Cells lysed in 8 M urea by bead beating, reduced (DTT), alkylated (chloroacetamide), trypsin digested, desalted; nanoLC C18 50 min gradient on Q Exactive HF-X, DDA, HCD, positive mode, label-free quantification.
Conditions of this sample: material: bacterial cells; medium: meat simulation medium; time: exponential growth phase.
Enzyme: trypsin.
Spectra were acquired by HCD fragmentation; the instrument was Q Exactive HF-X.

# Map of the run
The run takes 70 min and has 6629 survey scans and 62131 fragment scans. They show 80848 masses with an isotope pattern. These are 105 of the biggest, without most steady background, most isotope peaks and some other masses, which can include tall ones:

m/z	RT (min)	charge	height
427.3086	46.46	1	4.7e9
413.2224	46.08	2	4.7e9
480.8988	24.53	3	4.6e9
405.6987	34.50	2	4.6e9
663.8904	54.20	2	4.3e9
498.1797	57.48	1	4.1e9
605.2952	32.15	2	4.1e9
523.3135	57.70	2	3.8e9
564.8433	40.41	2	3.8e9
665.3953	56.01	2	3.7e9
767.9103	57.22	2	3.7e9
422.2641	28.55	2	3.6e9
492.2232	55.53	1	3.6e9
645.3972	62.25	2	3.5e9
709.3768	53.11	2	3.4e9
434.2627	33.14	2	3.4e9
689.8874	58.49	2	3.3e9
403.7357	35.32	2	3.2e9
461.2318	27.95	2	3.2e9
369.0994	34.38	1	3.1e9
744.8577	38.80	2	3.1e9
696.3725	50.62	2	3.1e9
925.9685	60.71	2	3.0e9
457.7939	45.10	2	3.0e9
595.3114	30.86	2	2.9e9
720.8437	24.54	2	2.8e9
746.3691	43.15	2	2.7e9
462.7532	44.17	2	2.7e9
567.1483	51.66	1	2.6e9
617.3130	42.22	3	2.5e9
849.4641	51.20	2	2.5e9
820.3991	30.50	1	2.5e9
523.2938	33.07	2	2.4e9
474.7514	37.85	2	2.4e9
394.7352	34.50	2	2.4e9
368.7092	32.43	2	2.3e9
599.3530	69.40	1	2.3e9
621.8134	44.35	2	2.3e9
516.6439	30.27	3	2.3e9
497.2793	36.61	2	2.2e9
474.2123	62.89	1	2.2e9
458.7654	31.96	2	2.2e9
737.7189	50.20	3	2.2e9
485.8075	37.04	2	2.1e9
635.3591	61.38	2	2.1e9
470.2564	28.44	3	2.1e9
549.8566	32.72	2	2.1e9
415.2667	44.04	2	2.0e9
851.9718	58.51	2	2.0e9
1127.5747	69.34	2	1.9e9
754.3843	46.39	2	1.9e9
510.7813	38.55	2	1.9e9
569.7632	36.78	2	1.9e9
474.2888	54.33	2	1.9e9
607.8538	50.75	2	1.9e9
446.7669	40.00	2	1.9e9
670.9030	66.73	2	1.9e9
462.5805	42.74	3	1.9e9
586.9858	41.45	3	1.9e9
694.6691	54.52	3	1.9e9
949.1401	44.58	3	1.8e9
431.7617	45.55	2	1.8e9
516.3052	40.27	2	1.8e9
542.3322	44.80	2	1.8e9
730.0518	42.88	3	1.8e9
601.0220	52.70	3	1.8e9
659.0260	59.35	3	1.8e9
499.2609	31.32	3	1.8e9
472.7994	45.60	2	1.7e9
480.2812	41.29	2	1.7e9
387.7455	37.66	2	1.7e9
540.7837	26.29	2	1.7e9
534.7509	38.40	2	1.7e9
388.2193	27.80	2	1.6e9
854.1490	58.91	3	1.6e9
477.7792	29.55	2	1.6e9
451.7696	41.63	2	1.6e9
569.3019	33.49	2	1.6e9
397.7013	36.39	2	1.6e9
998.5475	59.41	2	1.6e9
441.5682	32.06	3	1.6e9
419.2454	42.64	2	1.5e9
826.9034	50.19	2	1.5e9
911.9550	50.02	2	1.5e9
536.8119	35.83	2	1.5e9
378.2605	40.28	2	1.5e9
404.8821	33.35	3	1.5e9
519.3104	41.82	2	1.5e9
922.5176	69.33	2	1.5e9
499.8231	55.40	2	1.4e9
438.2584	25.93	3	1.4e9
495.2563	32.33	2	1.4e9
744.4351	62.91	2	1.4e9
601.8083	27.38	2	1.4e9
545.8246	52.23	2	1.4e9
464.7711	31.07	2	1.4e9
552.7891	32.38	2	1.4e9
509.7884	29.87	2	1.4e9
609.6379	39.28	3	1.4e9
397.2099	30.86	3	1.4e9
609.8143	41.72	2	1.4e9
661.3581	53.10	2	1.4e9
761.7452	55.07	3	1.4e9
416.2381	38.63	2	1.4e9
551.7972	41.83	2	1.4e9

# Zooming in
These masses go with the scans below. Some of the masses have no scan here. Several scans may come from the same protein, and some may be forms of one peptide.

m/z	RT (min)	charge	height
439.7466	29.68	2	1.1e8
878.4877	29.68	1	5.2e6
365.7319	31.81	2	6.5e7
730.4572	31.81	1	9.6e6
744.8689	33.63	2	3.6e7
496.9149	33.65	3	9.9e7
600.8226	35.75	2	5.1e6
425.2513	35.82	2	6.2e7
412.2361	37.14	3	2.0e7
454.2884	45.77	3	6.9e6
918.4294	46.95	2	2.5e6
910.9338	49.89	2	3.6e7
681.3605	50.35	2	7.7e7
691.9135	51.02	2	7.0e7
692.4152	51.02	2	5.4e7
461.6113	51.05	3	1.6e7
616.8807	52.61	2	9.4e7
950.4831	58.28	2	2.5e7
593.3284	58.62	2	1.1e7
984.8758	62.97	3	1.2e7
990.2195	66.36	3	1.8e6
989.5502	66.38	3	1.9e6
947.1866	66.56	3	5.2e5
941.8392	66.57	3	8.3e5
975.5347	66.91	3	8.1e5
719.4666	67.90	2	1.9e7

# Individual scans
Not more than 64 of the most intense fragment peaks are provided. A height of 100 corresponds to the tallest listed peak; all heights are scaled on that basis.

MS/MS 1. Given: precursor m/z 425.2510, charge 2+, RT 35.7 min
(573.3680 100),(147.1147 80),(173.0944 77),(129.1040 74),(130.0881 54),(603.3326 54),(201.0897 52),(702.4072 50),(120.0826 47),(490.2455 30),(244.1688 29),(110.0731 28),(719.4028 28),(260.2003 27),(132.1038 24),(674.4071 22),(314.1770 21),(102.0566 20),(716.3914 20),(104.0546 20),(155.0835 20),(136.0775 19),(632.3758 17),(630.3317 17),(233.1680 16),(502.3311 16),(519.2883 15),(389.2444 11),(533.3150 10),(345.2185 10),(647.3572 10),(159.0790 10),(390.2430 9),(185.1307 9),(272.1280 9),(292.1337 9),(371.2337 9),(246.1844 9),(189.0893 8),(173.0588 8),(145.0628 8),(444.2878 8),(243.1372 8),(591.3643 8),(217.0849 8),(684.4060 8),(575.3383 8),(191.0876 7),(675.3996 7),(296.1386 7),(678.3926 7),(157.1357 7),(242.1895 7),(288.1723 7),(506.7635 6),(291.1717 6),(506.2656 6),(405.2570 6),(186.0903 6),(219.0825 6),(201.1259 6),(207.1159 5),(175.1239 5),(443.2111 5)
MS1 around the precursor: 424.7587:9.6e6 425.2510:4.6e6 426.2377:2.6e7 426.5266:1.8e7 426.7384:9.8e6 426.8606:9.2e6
Proposed peptide: no peptide assigned

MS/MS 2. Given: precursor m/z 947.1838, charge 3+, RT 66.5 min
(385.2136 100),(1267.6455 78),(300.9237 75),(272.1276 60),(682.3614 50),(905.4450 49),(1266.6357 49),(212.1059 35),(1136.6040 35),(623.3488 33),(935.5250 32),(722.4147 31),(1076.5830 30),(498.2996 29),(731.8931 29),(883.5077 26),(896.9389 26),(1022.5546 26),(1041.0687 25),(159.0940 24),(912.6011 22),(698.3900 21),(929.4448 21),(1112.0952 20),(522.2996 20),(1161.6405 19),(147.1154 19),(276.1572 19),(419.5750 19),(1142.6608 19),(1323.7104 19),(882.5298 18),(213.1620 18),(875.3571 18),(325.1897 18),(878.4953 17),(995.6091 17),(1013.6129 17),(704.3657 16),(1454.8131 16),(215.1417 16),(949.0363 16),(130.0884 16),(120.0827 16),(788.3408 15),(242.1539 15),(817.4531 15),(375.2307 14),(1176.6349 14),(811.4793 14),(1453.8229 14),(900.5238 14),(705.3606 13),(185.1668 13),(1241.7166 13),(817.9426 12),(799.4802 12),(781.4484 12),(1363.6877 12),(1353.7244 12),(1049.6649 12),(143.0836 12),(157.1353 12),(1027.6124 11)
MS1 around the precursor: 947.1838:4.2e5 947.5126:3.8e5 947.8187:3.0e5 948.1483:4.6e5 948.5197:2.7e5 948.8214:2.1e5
Proposed peptide: ALPFGSILTLPATGSEM(ox)NSGGVVTFVEK as its M+1 isotope
Match confidence: 75%
Next best: ALPFGSILTLP(ox)ATGSEMNSGGVVTFVEK as its M+1 isotope (prob. 15%)
These differ only in where the modification sits.
From: Iron-containing alcohol dehydrogenase (RAK27_15485, A0AAW9K951)
Marked peaks for the leading candidate: 147.1154 -> y1, 276.1572 -> y2, 375.2307 -> y3, 522.2996 -> y4, 623.3488 -> y5, 722.4147 -> y6, 878.4953 -> y8, 935.5250 -> y9, 1022.5546 -> y10, 1136.6040 -> y11, 799.4802 -> b8, 900.5238 -> b9, 1013.6129 -> b10, 130.0884 -> y1-NH3, 1266.6357 -> y12-NH3, 882.5298 -> b9-H2O, 995.6091 -> b10-H2O, 157.1353 -> a2, 120.0827 -> Imm-F, 1267.6455 -> y12-NH3 13C

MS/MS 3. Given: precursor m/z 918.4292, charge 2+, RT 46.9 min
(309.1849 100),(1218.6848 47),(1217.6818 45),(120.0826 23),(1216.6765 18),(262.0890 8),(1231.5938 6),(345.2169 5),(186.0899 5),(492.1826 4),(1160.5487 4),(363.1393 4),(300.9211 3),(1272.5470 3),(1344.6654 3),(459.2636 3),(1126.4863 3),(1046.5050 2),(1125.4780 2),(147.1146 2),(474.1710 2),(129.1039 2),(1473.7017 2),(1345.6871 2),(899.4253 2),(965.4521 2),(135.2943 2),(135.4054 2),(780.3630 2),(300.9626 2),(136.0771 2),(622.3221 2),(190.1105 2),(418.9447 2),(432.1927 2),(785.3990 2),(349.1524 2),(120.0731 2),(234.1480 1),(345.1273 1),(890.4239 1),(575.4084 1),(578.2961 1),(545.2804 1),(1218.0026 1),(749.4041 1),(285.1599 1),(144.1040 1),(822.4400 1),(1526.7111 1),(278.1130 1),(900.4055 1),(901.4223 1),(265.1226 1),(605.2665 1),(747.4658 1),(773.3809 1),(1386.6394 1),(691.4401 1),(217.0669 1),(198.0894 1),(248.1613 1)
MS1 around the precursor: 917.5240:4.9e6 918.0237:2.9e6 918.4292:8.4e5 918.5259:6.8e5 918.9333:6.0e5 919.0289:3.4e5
Proposed peptide: M(ox)NTEIANFNYYNPTK
Match confidence: 99%
Next best: n/a
From: Iron-containing alcohol dehydrogenase (RAK27_15485, A0AAW9K951)
Marked peaks: 147.1146 -> y1, 248.1613 -> y2, 345.2169 -> y3, 459.2636 -> y4, 622.3221 -> y5, 785.3990 -> y6, 899.4253 -> y7, 1046.5050 -> y8, 1160.5487 -> y9, 1231.5938 -> y10, 1344.6654 -> y11, 1473.7017 -> y12, 262.0890 -> b2, 363.1393 -> b3, 492.1826 -> b4, 605.2665 -> b5, 129.1039 -> y1-H2O, 198.0894 -> b2-CH4SO, 345.1273 -> b3-H2O, 474.1710 -> b4-H2O, 120.0826 -> Imm-F, 136.0771 -> Imm-Y

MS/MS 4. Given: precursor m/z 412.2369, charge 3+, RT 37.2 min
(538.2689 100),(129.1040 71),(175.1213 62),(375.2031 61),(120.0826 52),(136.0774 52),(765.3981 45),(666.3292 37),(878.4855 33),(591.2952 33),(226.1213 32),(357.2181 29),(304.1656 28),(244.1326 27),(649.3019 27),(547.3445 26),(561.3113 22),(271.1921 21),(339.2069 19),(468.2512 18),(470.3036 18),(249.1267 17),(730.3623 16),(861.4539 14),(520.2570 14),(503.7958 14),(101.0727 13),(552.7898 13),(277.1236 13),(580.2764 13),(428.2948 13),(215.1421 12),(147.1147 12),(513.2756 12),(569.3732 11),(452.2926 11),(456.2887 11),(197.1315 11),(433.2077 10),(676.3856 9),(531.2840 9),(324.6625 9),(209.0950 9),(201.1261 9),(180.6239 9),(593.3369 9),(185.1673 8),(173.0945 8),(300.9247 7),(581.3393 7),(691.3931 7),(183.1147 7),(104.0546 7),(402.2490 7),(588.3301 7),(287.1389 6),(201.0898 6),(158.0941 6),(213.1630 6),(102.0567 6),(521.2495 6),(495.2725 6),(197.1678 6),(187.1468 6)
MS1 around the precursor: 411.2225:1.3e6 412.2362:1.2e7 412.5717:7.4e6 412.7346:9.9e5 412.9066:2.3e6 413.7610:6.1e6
Proposed peptide: LDKLVQYAER
Match confidence: 99%
Next best: n/a
From: Iron-containing alcohol dehydrogenase (RAK27_15485, A0AAW9K951)
Marked peaks: 175.1213 -> y1, 304.1656 -> y2, 375.2031 -> y3, 538.2689 -> y4, 666.3292 -> y5, 765.3981 -> y6, 878.4855 -> y7, 503.7958 -> y8++, 561.3113 -> y9++, 357.2181 -> b3, 470.3036 -> b4, 569.3732 -> b5, 158.0941 -> y1-NH3, 287.1389 -> y2-NH3, 520.2570 -> y4-H2O, 649.3019 -> y5-NH3, 324.6625 -> y5-H2O++, 861.4539 -> y7-NH3, 552.7898 -> y9-NH3++, 339.2069 -> b3-H2O, 452.2926 -> b4-H2O, 201.1261 -> a2, 173.0945 -> int AE-CO, 185.1673 -> int LV-CO, 201.0898 -> int AE, 213.1630 -> int LV, 244.1326 -> int DK, 456.2887 -> int DKLV, 101.0727 -> Imm-Q, 102.0567 -> Imm-E, 136.0774 -> Imm-Y

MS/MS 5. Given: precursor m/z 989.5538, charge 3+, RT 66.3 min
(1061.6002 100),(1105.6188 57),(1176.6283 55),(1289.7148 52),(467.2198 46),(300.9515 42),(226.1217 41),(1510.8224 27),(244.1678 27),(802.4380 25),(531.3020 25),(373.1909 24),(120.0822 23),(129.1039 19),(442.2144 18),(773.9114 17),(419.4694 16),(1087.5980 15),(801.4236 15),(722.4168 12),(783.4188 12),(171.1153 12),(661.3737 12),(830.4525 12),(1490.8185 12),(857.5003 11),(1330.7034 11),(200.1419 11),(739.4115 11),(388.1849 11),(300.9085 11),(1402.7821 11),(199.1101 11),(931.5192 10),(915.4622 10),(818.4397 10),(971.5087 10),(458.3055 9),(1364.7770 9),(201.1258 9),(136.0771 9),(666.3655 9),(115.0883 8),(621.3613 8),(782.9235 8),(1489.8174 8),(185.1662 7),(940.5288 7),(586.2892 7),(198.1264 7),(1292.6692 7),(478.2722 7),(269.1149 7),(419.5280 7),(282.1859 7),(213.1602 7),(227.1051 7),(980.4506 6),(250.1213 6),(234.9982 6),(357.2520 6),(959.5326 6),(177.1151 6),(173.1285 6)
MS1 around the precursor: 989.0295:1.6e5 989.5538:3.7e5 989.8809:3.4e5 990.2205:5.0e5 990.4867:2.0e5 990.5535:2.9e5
Proposed peptide: AKLGFGSPVTFPQFSILDPELTYTLPK
Match confidence: 99%
Next best: n/a
From: Iron-containing alcohol dehydrogenase (RAK27_15485, A0AAW9K951)
Marked peaks: 244.1678 -> y2, 357.2520 -> y3, 458.3055 -> y4, 621.3613 -> y5, 722.4168 -> y6, 1061.6002 -> y9, 531.3020 -> y9++, 1176.6283 -> y10, 1289.7148 -> y11, 1402.7821 -> y12, 1489.8174 -> y13, 931.5192 -> y16++, 200.1419 -> b2, 661.3737 -> b7, 857.5003 -> b9, 1105.6188 -> b11, 739.4115 -> b14++, 782.9235 -> b15++, 129.1039 -> y1-H2O, 177.1151 -> b4-NH3++, 940.5288 -> b10-H2O, 1087.5980 -> b11-H2O, 773.9114 -> b15-H2O++, 830.4525 -> b16-H2O++, 171.1153 -> int LG, 173.1285 -> int VT-CO, 198.1264 -> int PQ-CO, 199.1101 -> int PE-CO, 201.1258 -> int VT, 226.1217 -> int PQ, 227.1051 -> int PE, 373.1909 -> int FPQ, 120.0822 -> Imm-F, 136.0771 -> Imm-Y, 783.4188 -> b15++ 13C, 1490.8185 -> y13 13C

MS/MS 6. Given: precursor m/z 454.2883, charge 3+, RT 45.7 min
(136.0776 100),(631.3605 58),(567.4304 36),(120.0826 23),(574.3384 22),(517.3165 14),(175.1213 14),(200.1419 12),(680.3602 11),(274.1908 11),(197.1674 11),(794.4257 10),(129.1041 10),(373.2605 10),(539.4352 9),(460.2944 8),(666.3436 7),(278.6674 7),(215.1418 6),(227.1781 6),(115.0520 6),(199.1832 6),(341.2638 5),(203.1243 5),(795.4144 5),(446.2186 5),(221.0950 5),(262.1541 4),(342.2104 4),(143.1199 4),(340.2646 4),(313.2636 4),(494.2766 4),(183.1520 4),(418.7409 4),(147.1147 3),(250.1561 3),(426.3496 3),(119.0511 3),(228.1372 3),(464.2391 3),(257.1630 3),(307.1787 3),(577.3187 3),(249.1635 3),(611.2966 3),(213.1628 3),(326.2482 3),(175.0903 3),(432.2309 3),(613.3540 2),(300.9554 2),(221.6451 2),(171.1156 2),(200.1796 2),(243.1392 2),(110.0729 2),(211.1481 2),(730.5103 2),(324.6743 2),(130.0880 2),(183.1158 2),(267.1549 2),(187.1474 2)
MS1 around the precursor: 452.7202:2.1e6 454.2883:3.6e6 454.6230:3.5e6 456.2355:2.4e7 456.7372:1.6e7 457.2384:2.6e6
Proposed peptide: KVLLLYGGGSVVR
Match confidence: 95%
Next best: n/a
From: Iron-containing alcohol dehydrogenase (RAK27_15485, A0AAW9K951)
Marked peaks: 175.1213 -> y1, 274.1908 -> y2, 373.2605 -> y3, 460.2944 -> y4, 517.3165 -> y5, 574.3384 -> y6, 631.3605 -> y7, 794.4257 -> y8, 567.4304 -> b5, 257.1630 -> y2-NH3, 221.6451 -> y4-H2O++, 250.1561 -> y5-H2O++, 278.6674 -> y6-H2O++, 613.3540 -> y7-H2O, 307.1787 -> y7-H2O++, 211.1481 -> b2-NH3, 200.1796 -> a2, 313.2636 -> a3, 539.4352 -> a5, 115.0520 -> int GG, 199.1832 -> int LL-CO, 213.1628 -> int VL, 221.0950 -> int YG, 227.1781 -> int LL, 326.2482 -> int VLL, 340.2646 -> int LLL, 136.0776 -> Imm-Y

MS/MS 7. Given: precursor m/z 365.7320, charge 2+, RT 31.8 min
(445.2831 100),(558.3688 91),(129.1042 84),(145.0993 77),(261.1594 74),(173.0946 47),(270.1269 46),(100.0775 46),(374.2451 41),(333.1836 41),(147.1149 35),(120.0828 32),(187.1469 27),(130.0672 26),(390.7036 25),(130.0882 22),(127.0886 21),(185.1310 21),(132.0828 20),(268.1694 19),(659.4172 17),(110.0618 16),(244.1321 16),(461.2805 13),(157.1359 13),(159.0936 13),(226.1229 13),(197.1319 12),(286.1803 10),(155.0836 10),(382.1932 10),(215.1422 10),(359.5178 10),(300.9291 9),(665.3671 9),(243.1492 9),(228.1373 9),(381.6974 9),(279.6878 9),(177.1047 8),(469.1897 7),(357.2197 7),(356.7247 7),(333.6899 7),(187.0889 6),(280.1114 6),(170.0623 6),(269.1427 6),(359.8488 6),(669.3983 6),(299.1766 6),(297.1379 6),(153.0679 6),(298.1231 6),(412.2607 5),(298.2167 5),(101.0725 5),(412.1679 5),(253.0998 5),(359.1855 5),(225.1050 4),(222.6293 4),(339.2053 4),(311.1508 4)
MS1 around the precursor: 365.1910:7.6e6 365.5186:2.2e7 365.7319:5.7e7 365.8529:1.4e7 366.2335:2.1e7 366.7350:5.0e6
Proposed peptide: ATLAINK
Match confidence: 99%
Next best: n/a
From: Iron-containing alcohol dehydrogenase (RAK27_15485, A0AAW9K951)
Marked peaks: 147.1149 -> y1, 261.1594 -> y2, 374.2451 -> y3, 445.2831 -> y4, 558.3688 -> y5, 279.6878 -> y5++, 659.4172 -> y6, 173.0946 -> b2, 286.1803 -> b3, 357.2197 -> b4, 129.1042 -> y1-H2O, 130.0882 -> y1-NH3, 243.1492 -> y2-H2O, 244.1321 -> y2-NH3, 155.0836 -> b2-H2O, 268.1694 -> b3-H2O, 339.2053 -> b4-H2O, 145.0993 -> a2, 356.7247 -> prec-H2O++, 157.1359 -> int LA-CO, 185.1310 -> int LA, 187.1469 -> int TL-CO, 197.1319 -> int TL-H2O, 215.1422 -> int TL, 228.1373 -> int IN, 298.2167 -> int LAI, 299.1766 -> int AIN, 412.2607 -> int LAIN

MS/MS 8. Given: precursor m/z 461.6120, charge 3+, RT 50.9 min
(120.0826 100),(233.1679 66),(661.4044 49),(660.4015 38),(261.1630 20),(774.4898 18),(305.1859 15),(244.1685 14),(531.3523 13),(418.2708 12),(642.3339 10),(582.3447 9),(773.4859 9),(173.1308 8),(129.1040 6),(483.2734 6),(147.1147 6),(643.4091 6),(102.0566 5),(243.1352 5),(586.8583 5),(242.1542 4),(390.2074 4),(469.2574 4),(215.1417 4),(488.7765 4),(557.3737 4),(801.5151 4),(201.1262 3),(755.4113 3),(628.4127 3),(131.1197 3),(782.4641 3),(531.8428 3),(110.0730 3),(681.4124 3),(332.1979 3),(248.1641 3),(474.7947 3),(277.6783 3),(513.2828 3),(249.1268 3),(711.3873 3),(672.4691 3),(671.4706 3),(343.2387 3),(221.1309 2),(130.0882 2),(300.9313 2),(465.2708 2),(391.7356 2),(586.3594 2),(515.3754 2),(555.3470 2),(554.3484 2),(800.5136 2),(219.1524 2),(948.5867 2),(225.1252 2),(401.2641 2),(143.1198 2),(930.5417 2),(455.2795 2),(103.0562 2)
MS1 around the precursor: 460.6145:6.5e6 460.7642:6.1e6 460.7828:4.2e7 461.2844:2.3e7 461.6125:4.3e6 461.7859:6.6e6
Proposed peptide: NRIEELATLVPK
Match confidence: 90%
Next best: n/a
From: Iron-containing alcohol dehydrogenase (RAK27_15485, A0AAW9K951)
Marked peaks: 147.1147 -> y1, 244.1685 -> y2, 343.2387 -> y3, 557.3737 -> y5, 628.4127 -> y6, 513.2828 -> b4, 642.3339 -> b5, 755.4113 -> b6, 129.1040 -> y1-H2O, 130.0882 -> y1-NH3, 102.0566 -> Imm-E
Further peaks fit a co-eluting peptide: TGRPAVETVFTVLHAGGK, 4+, precursor 460.76. Ions: 332.1979 -> y4, 469.2574 -> y5, 483.2734 -> b5, 582.3447 -> b6, 681.4124 -> y7, 711.3873 -> b7, 782.4641 -> y8

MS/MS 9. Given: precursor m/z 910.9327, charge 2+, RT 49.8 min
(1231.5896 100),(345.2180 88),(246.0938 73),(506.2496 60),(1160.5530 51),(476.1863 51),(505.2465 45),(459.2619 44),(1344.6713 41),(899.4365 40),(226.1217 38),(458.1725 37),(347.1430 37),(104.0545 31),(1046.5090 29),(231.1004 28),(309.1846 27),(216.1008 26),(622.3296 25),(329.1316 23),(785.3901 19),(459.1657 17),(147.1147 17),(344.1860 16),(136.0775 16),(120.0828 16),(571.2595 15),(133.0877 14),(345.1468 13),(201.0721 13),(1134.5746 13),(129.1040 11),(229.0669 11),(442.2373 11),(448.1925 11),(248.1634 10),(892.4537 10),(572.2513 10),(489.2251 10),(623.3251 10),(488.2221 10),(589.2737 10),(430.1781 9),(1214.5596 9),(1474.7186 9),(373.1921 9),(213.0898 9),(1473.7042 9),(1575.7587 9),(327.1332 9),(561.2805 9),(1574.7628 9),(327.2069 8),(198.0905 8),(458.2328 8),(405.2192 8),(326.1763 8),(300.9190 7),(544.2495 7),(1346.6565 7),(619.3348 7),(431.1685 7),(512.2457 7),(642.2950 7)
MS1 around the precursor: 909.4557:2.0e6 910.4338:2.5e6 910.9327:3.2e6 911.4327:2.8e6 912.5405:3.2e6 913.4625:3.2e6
Proposed peptide: MNTEIANFNYYNPTK as its M+1 isotope
Match confidence: 99%
Next best: n/a
From: Iron-containing alcohol dehydrogenase (RAK27_15485, A0AAW9K951)
Marked peaks: 147.1147 -> y1, 248.1634 -> y2, 345.2180 -> y3, 459.2619 -> y4, 622.3296 -> y5, 785.3901 -> y6, 899.4365 -> y7, 1046.5090 -> y8, 1160.5530 -> y9, 1231.5896 -> y10, 1344.6713 -> y11, 1574.7628 -> y13, 246.0938 -> b2, 347.1430 -> b3, 476.1863 -> b4, 589.2737 -> b5, 129.1040 -> y1-H2O, 327.2069 -> y3-H2O, 442.2373 -> y4-NH3, 1214.5596 -> y10-NH3, 229.0669 -> b2-NH3, 329.1316 -> b3-H2O, 458.1725 -> b4-H2O, 571.2595 -> b5-H2O, 572.2513 -> b5-NH3, 642.2950 -> b6-H2O, 448.1925 -> a4, 561.2805 -> a5, 198.0905 -> int NT-H2O, 213.0898 -> int TE-H2O, 216.1008 -> int NT, 231.1004 -> int TE, 326.1763 -> int TEI-H2O, 327.1332 -> int NTE-H2O, 344.1860 -> int TEI, 345.1468 -> int NTE, 458.2328 -> int NTEI, 104.0545 -> Imm-M, 120.0828 -> Imm-F, 136.0775 -> Imm-Y, 1575.7587 -> y13 13C

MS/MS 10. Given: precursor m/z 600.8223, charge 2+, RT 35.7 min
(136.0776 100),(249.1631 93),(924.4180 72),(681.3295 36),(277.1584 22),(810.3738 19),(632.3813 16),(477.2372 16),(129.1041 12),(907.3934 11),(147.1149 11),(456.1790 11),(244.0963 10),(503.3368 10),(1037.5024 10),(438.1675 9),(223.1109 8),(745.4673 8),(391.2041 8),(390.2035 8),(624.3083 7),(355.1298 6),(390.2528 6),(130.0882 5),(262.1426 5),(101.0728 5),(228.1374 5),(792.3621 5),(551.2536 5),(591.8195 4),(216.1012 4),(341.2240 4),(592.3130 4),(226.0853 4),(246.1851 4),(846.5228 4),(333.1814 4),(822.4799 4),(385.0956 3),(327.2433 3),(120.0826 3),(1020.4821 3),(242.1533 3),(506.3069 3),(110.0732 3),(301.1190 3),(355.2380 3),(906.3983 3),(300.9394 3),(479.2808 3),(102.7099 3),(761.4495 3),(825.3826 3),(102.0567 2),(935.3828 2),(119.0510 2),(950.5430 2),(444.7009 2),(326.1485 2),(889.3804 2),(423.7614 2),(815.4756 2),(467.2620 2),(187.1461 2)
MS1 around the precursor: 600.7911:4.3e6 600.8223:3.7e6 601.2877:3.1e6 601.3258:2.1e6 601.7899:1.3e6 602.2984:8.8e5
Proposed peptide: (pyro)-QDQTLEISRK
Match confidence: 99%
Next best: n/a
From: Iron-containing alcohol dehydrogenase (RAK27_15485, A0AAW9K951)
Marked peaks: 147.1149 -> y1, 390.2528 -> y3, 503.3368 -> y4, 632.3813 -> y5, 745.4673 -> y6, 846.5228 -> y7, 423.7614 -> y7++, 355.1298 -> b3, 456.1790 -> b4, 129.1041 -> y1-H2O, 130.0882 -> y1-NH3, 479.2808 -> y8-NH3++, 438.1675 -> b4-H2O, 551.2536 -> b5-H2O, 1037.5024 -> b9-NH3, 591.8195 -> prec-H2O++, 592.3130 -> prec-NH3++, 101.0728 -> Imm-Q, 102.0567 -> Imm-E
Further peaks fit a co-eluting peptide: YLNEGFSGGEK, 2+, precursor 600.79. Ions: 277.1584 -> b2, 333.1814 -> y3, 390.2035 -> y4, 391.2041 -> b3, 477.2372 -> y5, 624.3083 -> y6, 681.3295 -> y7, 810.3738 -> y8, 924.4180 -> y9

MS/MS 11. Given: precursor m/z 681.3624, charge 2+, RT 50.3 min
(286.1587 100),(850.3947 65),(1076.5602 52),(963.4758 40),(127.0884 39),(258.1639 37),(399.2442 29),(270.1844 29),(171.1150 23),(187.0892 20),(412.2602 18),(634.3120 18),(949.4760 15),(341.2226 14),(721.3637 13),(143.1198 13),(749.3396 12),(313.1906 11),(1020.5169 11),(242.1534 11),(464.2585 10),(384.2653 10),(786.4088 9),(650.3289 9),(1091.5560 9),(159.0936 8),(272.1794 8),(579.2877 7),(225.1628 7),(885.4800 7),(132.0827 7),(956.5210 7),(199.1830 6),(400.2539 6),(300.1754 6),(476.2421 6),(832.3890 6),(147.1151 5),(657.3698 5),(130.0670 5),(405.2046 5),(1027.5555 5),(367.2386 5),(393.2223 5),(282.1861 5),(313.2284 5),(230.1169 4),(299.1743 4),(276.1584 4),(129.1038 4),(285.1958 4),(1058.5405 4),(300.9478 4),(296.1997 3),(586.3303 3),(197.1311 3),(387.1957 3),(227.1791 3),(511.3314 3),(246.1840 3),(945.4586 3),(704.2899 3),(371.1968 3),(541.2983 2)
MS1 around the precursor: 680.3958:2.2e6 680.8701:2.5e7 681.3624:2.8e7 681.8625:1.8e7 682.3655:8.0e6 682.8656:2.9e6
Proposed peptide: VWLITDGTAEEK
Match confidence: 99%
Next best: n/a
From: Iron-containing alcohol dehydrogenase (RAK27_15485, A0AAW9K951)
Marked peaks: 147.1151 -> y1, 276.1584 -> y2, 405.2046 -> y3, 476.2421 -> y4, 634.3120 -> y6, 749.3396 -> y7, 850.3947 -> y8, 963.4758 -> y9, 1076.5602 -> y10, 286.1587 -> b2, 399.2442 -> b3, 129.1038 -> y1-H2O, 387.1957 -> y3-H2O, 945.4586 -> y9-H2O, 1058.5405 -> y10-H2O, 258.1639 -> a2, 199.1830 -> int LI-CO, 227.1791 -> int LI, 230.1169 -> int GTA, 272.1794 -> int WL-CO, 300.1754 -> int WL, 159.0936 -> Imm-W
Further peaks fit a co-eluting peptide: GLVAAVEAADAM(ox)VK, 2+, precursor 680.87. Ions: 171.1150 -> b2, 246.1840 -> y2, 270.1844 -> b3, 341.2226 -> b4, 393.2223 -> y3, 412.2602 -> b5, 464.2585 -> y4, 511.3314 -> b6, 579.2877 -> y5, 650.3289 -> y6, 721.3637 -> y7, 949.4760 -> y9, 1020.5169 -> y10, 1091.5560 -> y11

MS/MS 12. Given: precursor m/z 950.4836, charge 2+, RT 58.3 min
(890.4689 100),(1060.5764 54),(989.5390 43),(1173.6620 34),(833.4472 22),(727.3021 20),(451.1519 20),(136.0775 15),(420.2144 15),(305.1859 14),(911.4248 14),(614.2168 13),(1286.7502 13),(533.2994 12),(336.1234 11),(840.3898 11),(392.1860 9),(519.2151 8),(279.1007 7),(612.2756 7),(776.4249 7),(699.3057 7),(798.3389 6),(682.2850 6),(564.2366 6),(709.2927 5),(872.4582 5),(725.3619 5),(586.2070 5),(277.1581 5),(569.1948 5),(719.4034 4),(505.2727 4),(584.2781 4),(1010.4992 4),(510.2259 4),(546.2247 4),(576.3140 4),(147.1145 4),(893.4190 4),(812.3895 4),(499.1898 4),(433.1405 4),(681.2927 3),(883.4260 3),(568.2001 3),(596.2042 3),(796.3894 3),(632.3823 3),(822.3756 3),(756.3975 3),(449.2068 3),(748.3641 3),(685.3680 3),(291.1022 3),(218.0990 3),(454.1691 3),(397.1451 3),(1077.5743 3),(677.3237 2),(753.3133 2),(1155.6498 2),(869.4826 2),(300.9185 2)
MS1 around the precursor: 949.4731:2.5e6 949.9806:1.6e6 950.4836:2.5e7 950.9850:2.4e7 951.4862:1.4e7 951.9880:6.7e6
Proposed peptide: DGYDYLLAVGGGSVIDGTK
Match confidence: 99%
Next best: n/a
From: Iron-containing alcohol dehydrogenase (RAK27_15485, A0AAW9K951)
Marked peaks: 147.1145 -> y1, 305.1859 -> y3, 420.2144 -> y4, 533.2994 -> y5, 719.4034 -> y7, 776.4249 -> y8, 833.4472 -> y9, 890.4689 -> y10, 989.5390 -> y11, 1060.5764 -> y12, 1173.6620 -> y13, 1286.7502 -> y14, 336.1234 -> b3, 451.1519 -> b4, 614.2168 -> b5, 727.3021 -> b6, 840.3898 -> b7, 911.4248 -> b8, 1010.4992 -> b9, 872.4582 -> y10-H2O, 1155.6498 -> y13-H2O, 433.1405 -> b4-H2O, 596.2042 -> b5-H2O, 709.2927 -> b6-H2O, 822.3756 -> b7-H2O, 893.4190 -> b8-H2O, 699.3057 -> a6, 812.3895 -> a7, 883.4260 -> a8, 277.1581 -> int YL, 279.1007 -> int YD, 392.1860 -> int DYL, 499.1898 -> int GYDY, 505.2727 -> int DYLL, 136.0775 -> Imm-Y

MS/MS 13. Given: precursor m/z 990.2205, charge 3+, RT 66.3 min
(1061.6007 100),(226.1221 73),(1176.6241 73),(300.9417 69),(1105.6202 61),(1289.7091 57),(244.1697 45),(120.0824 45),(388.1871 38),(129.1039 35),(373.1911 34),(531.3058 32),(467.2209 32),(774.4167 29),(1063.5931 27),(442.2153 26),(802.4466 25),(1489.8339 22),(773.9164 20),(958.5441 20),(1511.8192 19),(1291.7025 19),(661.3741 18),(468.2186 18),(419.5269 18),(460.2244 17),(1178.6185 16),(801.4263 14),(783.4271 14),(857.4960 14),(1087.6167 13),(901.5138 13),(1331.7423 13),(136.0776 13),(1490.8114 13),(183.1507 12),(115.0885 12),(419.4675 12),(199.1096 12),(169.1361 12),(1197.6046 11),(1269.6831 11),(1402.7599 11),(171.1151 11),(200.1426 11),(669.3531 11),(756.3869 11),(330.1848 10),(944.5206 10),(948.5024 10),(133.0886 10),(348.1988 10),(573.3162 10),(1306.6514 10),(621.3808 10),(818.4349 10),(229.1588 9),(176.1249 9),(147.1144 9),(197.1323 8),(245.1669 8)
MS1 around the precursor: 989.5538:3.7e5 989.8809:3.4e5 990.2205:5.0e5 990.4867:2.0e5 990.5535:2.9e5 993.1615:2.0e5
Proposed peptide: AKLGFGSPVTFPQFSILDPELTYTLPK as its M+2 isotope
Match confidence: 90%
Next best: n/a
From: Iron-containing alcohol dehydrogenase (RAK27_15485, A0AAW9K951)
Marked peaks: 147.1144 -> y1, 244.1697 -> y2, 1061.6007 -> y9, 531.3058 -> y9++, 1176.6241 -> y10, 1289.7091 -> y11, 1489.8339 -> y13, 200.1426 -> b2, 661.3741 -> b7, 857.4960 -> b9, 958.5441 -> b10, 1105.6202 -> b11, 129.1039 -> y1-H2O, 1087.6167 -> b11-H2O, 773.9164 -> b15-H2O++, 774.4167 -> b15-NH3++, 944.5206 -> b18-H2O++, 169.1361 -> int PV-CO, 171.1151 -> int LG, 197.1323 -> int PV, 226.1221 -> int PQ, 373.1911 -> int FPQ, 460.2244 -> int PQFS, 120.0824 -> Imm-F, 136.0776 -> Imm-Y

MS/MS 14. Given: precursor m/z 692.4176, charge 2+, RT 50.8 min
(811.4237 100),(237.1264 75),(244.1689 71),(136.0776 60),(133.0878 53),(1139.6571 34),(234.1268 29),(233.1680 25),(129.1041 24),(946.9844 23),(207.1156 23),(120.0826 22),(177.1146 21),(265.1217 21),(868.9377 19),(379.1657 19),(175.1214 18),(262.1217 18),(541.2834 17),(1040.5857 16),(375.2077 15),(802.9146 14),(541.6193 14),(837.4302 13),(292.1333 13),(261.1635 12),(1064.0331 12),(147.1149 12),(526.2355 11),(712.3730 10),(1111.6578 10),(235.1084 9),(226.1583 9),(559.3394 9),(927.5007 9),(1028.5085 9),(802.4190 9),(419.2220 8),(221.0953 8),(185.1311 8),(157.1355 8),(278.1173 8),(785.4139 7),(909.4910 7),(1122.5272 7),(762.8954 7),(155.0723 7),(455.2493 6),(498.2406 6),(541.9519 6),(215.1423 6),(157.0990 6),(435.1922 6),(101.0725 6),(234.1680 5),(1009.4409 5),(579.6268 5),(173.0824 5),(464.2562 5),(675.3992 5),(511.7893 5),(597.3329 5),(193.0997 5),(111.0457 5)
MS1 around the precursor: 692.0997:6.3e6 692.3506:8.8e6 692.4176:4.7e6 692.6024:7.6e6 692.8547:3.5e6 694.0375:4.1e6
Proposed peptide: NRIEELATLVPK as its M+1 isotope
Match confidence: 65%
Next best: n/a
From: Iron-containing alcohol dehydrogenase (RAK27_15485, A0AAW9K951), if the peptide is right
Marked peaks: 147.1149 -> y1, 244.1689 -> y2, 927.5007 -> b8, 464.2562 -> b8++, 1040.5857 -> b9, 1139.6571 -> b10, 129.1041 -> y1-H2O, 226.1583 -> y2-H2O, 909.4910 -> b8-H2O, 455.2493 -> b8-H2O++, 511.7893 -> b9-H2O++, 1111.6578 -> a10

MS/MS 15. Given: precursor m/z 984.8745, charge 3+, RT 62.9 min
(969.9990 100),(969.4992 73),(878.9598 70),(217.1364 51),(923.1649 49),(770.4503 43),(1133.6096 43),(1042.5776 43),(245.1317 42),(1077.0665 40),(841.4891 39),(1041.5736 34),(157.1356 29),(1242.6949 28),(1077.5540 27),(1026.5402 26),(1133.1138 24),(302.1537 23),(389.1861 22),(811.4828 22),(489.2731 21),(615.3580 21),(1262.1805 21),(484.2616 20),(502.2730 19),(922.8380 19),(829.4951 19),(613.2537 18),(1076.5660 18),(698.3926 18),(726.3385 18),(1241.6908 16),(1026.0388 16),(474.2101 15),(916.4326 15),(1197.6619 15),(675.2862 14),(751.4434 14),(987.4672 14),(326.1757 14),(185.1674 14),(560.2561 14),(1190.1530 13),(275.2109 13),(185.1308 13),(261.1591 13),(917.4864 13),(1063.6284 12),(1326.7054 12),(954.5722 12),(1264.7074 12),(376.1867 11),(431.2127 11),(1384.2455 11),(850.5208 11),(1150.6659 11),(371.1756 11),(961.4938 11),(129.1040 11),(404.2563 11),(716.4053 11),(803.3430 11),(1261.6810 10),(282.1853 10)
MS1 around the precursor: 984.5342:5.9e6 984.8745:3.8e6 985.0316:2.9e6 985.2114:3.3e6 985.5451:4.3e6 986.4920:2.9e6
Proposed peptide: ALPFGSILTLPATGSEMNSGGVVTFVEKK as its M+2 isotope
Match confidence: 90%
Next best: n/a
From: Iron-containing alcohol dehydrogenase (RAK27_15485, A0AAW9K951)
Marked peaks: 275.2109 -> y2, 404.2563 -> y3, 751.4434 -> y6, 850.5208 -> y7, 1063.6284 -> y10, 1150.6659 -> y11, 1264.7074 -> y12, 969.4992 -> y19++, 1026.0388 -> y20++, 1076.5660 -> y21++, 1133.1138 -> y22++, 1261.6810 -> y25++, 185.1308 -> b2, 282.1853 -> b3, 129.1040 -> y1-H2O, 1326.7054 -> y26-NH3++, 157.1356 -> a2, 302.1537 -> int PFG, 389.1861 -> int PFGS, 502.2730 -> int PFGSI, 615.3580 -> int PFGSIL, 969.9990 -> y19++ 13C, 1026.5402 -> y20++ 13C, 1077.0665 -> y21++ 13C, 1133.6096 -> y22++ 13C, 1262.1805 -> y25++ 13C

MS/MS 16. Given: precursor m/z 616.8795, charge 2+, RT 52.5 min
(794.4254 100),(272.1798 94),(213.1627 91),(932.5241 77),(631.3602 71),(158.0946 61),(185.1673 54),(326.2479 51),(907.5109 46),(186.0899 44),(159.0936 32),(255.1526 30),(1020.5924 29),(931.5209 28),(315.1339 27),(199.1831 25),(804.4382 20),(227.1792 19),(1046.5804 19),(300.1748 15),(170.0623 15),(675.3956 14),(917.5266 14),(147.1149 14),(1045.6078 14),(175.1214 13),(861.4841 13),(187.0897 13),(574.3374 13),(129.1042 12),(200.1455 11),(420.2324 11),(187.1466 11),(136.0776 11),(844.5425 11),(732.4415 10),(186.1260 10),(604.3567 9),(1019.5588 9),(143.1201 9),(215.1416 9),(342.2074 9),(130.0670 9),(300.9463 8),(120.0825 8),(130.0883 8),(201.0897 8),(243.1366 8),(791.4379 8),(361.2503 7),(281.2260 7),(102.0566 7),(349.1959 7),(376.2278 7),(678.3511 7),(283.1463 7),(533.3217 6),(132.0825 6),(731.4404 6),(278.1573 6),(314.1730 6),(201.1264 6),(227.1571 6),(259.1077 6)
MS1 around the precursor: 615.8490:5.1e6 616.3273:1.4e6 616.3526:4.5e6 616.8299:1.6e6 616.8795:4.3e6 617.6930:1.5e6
Compared with scan 6, the neutral mass is about 128.10 Da lighter. Recurring here: scan 6's y1, y6, y7 and y8.
Proposed peptide: VLLLYGGGSVVR
Match confidence: 95%
Next best: n/a
From: Iron-containing alcohol dehydrogenase (RAK27_15485, A0AAW9K951)
Marked peaks: 175.1214 -> y1, 574.3374 -> y6, 631.3602 -> y7, 794.4254 -> y8, 907.5109 -> y9, 1020.5924 -> y10, 213.1627 -> b2, 326.2479 -> b3, 158.0946 -> y1-NH3, 185.1673 -> a2, 199.1831 -> int LL-CO, 227.1792 -> int LL, 259.1077 -> int GGGS, 136.0776 -> Imm-Y

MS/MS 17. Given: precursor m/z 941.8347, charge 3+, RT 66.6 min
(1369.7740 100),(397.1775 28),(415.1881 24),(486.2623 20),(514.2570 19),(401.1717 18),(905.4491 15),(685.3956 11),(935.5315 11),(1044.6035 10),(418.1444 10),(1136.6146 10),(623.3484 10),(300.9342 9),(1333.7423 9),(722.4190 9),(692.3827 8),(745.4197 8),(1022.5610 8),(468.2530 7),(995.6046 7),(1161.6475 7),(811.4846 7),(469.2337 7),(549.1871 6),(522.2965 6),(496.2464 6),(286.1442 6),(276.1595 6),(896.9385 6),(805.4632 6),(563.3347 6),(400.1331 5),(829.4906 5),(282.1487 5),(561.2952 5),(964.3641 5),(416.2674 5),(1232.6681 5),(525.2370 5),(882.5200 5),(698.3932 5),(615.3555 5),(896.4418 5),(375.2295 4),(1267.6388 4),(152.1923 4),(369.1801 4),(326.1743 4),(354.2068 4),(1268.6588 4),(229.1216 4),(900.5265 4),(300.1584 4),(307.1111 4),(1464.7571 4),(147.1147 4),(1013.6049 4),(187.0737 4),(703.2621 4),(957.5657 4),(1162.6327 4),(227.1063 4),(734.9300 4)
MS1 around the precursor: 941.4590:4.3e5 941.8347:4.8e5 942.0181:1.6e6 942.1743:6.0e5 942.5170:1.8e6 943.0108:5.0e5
Proposed peptide: ALPFGSILTLPATGSEMNSGGVVTFVEK as its M+1 isotope
Match confidence: 90%
Next best: n/a
From: Iron-containing alcohol dehydrogenase (RAK27_15485, A0AAW9K951)
Marked peaks: 147.1147 -> y1, 276.1595 -> y2, 375.2295 -> y3, 522.2965 -> y4, 623.3484 -> y5, 722.4190 -> y6, 935.5315 -> y9, 1022.5610 -> y10, 1136.6146 -> y11, 1267.6388 -> y12, 905.4491 -> y18++, 900.5265 -> b9, 1013.6049 -> b10, 896.4418 -> y18-H2O++, 896.9385 -> y18-NH3++, 882.5200 -> b9-H2O, 995.6046 -> b10-H2O, 615.3555 -> int PFGSIL

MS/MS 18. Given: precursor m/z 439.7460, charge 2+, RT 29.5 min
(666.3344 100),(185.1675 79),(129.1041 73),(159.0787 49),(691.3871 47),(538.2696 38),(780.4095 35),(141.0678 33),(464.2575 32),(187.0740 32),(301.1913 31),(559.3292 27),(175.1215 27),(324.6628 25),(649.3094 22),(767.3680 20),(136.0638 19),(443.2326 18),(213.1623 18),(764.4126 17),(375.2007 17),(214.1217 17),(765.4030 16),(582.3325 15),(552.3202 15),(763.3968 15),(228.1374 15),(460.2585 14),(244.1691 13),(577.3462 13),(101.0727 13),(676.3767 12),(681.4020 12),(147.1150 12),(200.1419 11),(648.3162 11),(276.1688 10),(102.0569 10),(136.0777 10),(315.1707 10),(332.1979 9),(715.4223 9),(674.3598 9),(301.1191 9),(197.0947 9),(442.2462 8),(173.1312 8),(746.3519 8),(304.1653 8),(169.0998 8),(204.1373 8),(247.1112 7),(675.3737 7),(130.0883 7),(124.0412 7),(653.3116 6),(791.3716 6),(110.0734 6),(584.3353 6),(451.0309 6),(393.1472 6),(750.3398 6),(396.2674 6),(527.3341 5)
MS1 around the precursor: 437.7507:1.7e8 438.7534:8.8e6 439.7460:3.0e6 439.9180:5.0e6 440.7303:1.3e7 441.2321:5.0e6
Against scan 4, this peptide measures about 356.21 Da lighter. Shared peaks include scan 4's y1, y2, y3, y4, y5 and y6. Shifted by that mass: scan 4's b5 to 213.1623 (b2 here).
Proposed peptide: LVQYAER
Match confidence: 95%
Next best: n/a
From: Iron-containing alcohol dehydrogenase (RAK27_15485, A0AAW9K951)
Marked peaks: 175.1215 -> y1, 304.1653 -> y2, 375.2007 -> y3, 538.2696 -> y4, 666.3344 -> y5, 765.4030 -> y6, 213.1623 -> b2, 648.3162 -> y5-H2O, 649.3094 -> y5-NH3, 324.6628 -> y5-H2O++, 185.1675 -> a2, 101.0727 -> Imm-Q, 102.0569 -> Imm-E, 136.0777 -> Imm-Y

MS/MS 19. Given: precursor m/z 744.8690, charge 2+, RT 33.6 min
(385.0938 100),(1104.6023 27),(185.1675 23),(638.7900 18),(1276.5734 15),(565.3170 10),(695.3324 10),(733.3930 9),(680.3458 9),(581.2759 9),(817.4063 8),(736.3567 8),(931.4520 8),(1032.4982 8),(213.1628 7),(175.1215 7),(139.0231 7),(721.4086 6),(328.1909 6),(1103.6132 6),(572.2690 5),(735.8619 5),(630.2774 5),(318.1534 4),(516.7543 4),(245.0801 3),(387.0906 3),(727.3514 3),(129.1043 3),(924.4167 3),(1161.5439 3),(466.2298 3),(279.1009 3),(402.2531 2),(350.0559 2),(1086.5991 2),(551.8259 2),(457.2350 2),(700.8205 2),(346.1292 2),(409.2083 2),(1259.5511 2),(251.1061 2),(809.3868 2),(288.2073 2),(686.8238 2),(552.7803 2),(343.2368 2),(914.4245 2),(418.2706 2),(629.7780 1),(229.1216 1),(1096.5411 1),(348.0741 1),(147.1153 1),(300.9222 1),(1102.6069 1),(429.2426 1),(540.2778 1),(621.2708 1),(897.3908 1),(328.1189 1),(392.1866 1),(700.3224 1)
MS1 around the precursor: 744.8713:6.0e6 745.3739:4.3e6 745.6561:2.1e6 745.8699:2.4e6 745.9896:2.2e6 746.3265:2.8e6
Proposed peptide: VIDETNHDYNLR
Match confidence: 99%
Next best: n/a
From: Iron-containing alcohol dehydrogenase (RAK27_15485, A0AAW9K951)
Marked peaks: 175.1215 -> y1, 288.2073 -> y2, 402.2531 -> y3, 565.3170 -> y4, 680.3458 -> y5, 817.4063 -> y6, 409.2083 -> y6++, 931.4520 -> y7, 466.2298 -> y7++, 1032.4982 -> y8, 516.7543 -> y8++, 1161.5439 -> y9, 581.2759 -> y9++, 1276.5734 -> y10, 638.7900 -> y10++, 695.3324 -> y11++, 213.1628 -> b2, 328.1909 -> b3, 457.2350 -> b4, 809.3868 -> b7, 924.4167 -> b8, 914.4245 -> y7-NH3, 572.2690 -> y9-H2O++, 1259.5511 -> y10-NH3, 630.2774 -> y10-NH3++, 686.8238 -> y11-NH3++, 540.2778 -> b5-H2O, 185.1675 -> a2, 429.2426 -> a4, 735.8619 -> prec-H2O++, 736.3567 -> prec-NH3++, 229.1216 -> int ID, 245.0801 -> int DE, 251.1061 -> int DY-CO, 279.1009 -> int DY, 328.1189 -> int DET-H2O, 346.1292 -> int DET

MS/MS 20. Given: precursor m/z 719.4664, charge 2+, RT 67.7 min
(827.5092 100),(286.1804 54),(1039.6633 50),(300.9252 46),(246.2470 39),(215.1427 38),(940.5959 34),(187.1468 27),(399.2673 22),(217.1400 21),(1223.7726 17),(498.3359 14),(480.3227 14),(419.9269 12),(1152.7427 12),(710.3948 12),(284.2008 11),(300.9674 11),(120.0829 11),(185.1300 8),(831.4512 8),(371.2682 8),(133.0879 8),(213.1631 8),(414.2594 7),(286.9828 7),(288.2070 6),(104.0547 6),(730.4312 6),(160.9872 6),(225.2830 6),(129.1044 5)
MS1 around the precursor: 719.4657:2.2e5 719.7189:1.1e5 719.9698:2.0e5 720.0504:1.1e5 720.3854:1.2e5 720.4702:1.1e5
Proposed peptide: TLAIVLPSLLEIR
Match confidence: 99%
Next best: n/a
From: Iron-containing alcohol dehydrogenase (RAK27_15485, A0AAW9K951)
Marked peaks: 288.2070 -> y2, 827.5092 -> y7, 414.2594 -> y7++, 940.5959 -> y8, 1039.6633 -> y9, 1152.7427 -> y10, 215.1427 -> b2, 286.1804 -> b3, 399.2673 -> b4, 498.3359 -> b5, 480.3227 -> b5-H2O, 187.1468 -> a2, 371.2682 -> a4, 185.1300 -> int LA, 213.1631 -> int IV, 284.2008 -> int AIV

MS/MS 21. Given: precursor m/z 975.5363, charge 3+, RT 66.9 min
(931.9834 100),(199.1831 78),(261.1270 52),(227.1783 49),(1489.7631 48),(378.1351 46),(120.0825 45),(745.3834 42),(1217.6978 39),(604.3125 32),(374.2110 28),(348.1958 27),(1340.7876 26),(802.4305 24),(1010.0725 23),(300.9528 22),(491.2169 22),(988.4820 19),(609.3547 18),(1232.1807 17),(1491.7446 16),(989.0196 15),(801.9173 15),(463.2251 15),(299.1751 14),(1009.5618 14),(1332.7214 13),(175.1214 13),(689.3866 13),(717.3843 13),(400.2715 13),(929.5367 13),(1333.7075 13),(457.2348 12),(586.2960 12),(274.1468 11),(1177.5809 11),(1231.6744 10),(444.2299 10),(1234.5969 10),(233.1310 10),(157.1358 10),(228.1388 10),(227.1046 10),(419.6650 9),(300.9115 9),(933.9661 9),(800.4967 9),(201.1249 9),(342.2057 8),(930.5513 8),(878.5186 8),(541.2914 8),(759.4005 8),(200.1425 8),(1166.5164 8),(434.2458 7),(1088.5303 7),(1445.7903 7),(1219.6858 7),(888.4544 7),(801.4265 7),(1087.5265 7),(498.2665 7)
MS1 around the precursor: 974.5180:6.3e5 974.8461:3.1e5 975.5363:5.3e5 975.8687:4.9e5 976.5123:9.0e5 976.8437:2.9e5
Proposed peptide: LGFGSPVTFPQFSILDPELTYTLPKR as its M+1 isotope
Match confidence: 90%
Next best: n/a
From: Iron-containing alcohol dehydrogenase (RAK27_15485, A0AAW9K951)
Marked peaks: 175.1214 -> y1, 400.2715 -> y3, 878.5186 -> y7, 1217.6978 -> y10, 609.3547 -> y10++, 1332.7214 -> y11, 1445.7903 -> y12, 1009.5618 -> y17++, 1231.6744 -> y21++, 759.4005 -> b8, 444.2299 -> b5-H2O, 541.2914 -> b6-H2O, 888.4544 -> b9-H2O, 120.0825 -> Imm-F, 1010.0725 -> y17++ 13C, 1232.1807 -> y21++ 13C

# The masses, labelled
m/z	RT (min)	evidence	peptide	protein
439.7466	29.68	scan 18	LVQYAER	Iron-containing alcohol dehydrogenase (A0AAW9K951)
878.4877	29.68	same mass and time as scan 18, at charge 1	LVQYAER	Iron-containing alcohol dehydrogenase (A0AAW9K951)
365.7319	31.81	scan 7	ATLAINK	Iron-containing alcohol dehydrogenase (A0AAW9K951)
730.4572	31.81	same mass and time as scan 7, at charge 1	ATLAINK	Iron-containing alcohol dehydrogenase (A0AAW9K951)
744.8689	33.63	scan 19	VIDETNHDYNLR	Iron-containing alcohol dehydrogenase (A0AAW9K951)
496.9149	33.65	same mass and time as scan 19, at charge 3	VIDETNHDYNLR	Iron-containing alcohol dehydrogenase (A0AAW9K951)
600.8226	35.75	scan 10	(pyro)-QDQTLEISRK	Iron-containing alcohol dehydrogenase (A0AAW9K951)
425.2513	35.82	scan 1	not assigned	-
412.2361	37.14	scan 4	LDKLVQYAER	Iron-containing alcohol dehydrogenase (A0AAW9K951)
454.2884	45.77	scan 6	KVLLLYGGGSVVR	Iron-containing alcohol dehydrogenase (A0AAW9K951)
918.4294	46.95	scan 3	M(ox)NTEIANFNYYNPTK	Iron-containing alcohol dehydrogenase (A0AAW9K951)
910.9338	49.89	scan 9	MNTEIANFNYYNPTK as its M+1 isotope	Iron-containing alcohol dehydrogenase (A0AAW9K951)
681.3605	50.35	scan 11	VWLITDGTAEEK	Iron-containing alcohol dehydrogenase (A0AAW9K951)
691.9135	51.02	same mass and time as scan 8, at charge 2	NRIEELATLVPK	Iron-containing alcohol dehydrogenase (A0AAW9K951)
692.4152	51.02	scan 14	NRIEELATLVPK as its M+1 isotope (uncertain)	Iron-containing alcohol dehydrogenase (A0AAW9K951), if the peptide is right
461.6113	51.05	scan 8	NRIEELATLVPK	Iron-containing alcohol dehydrogenase (A0AAW9K951)
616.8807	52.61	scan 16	VLLLYGGGSVVR	Iron-containing alcohol dehydrogenase (A0AAW9K951)
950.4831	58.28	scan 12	DGYDYLLAVGGGSVIDGTK	Iron-containing alcohol dehydrogenase (A0AAW9K951)
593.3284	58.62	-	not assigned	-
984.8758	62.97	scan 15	ALPFGSILTLPATGSEMNSGGVVTFVEKK as its M+2 isotope	Iron-containing alcohol dehydrogenase (A0AAW9K951)
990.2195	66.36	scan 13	AKLGFGSPVTFPQFSILDPELTYTLPK as its M+2 isotope	Iron-containing alcohol dehydrogenase (A0AAW9K951)
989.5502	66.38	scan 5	AKLGFGSPVTFPQFSILDPELTYTLPK	Iron-containing alcohol dehydrogenase (A0AAW9K951)
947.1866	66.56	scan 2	ALPFGSILTLPATGSEM(ox)NSGGVVTFVEK as its M+1 isotope (site uncertain)	Iron-containing alcohol dehydrogenase (A0AAW9K951)
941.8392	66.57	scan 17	ALPFGSILTLPATGSEMNSGGVVTFVEK as its M+1 isotope	Iron-containing alcohol dehydrogenase (A0AAW9K951)
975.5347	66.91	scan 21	LGFGSPVTFPQFSILDPELTYTLPKR as its M+1 isotope	Iron-containing alcohol dehydrogenase (A0AAW9K951)
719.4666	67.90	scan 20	TLAIVLPSLLEIR	Iron-containing alcohol dehydrogenase (A0AAW9K951)

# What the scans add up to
- Scans 2, 3, 4, 5, 6, 7, 8, 9, 10, 11, 12, 13, 15, 16, 17, 18, 19, 20 and 21: 16 peptides of Iron-containing alcohol dehydrogenase (RAK27_15485, A0AAW9K951). These scans cover residues 1-15, 21-32, 35-47, 88-106, 135-191, 236-247, 290-302, 307-335 and 378-387 of its 393 residues. Scan 14 may belong here too.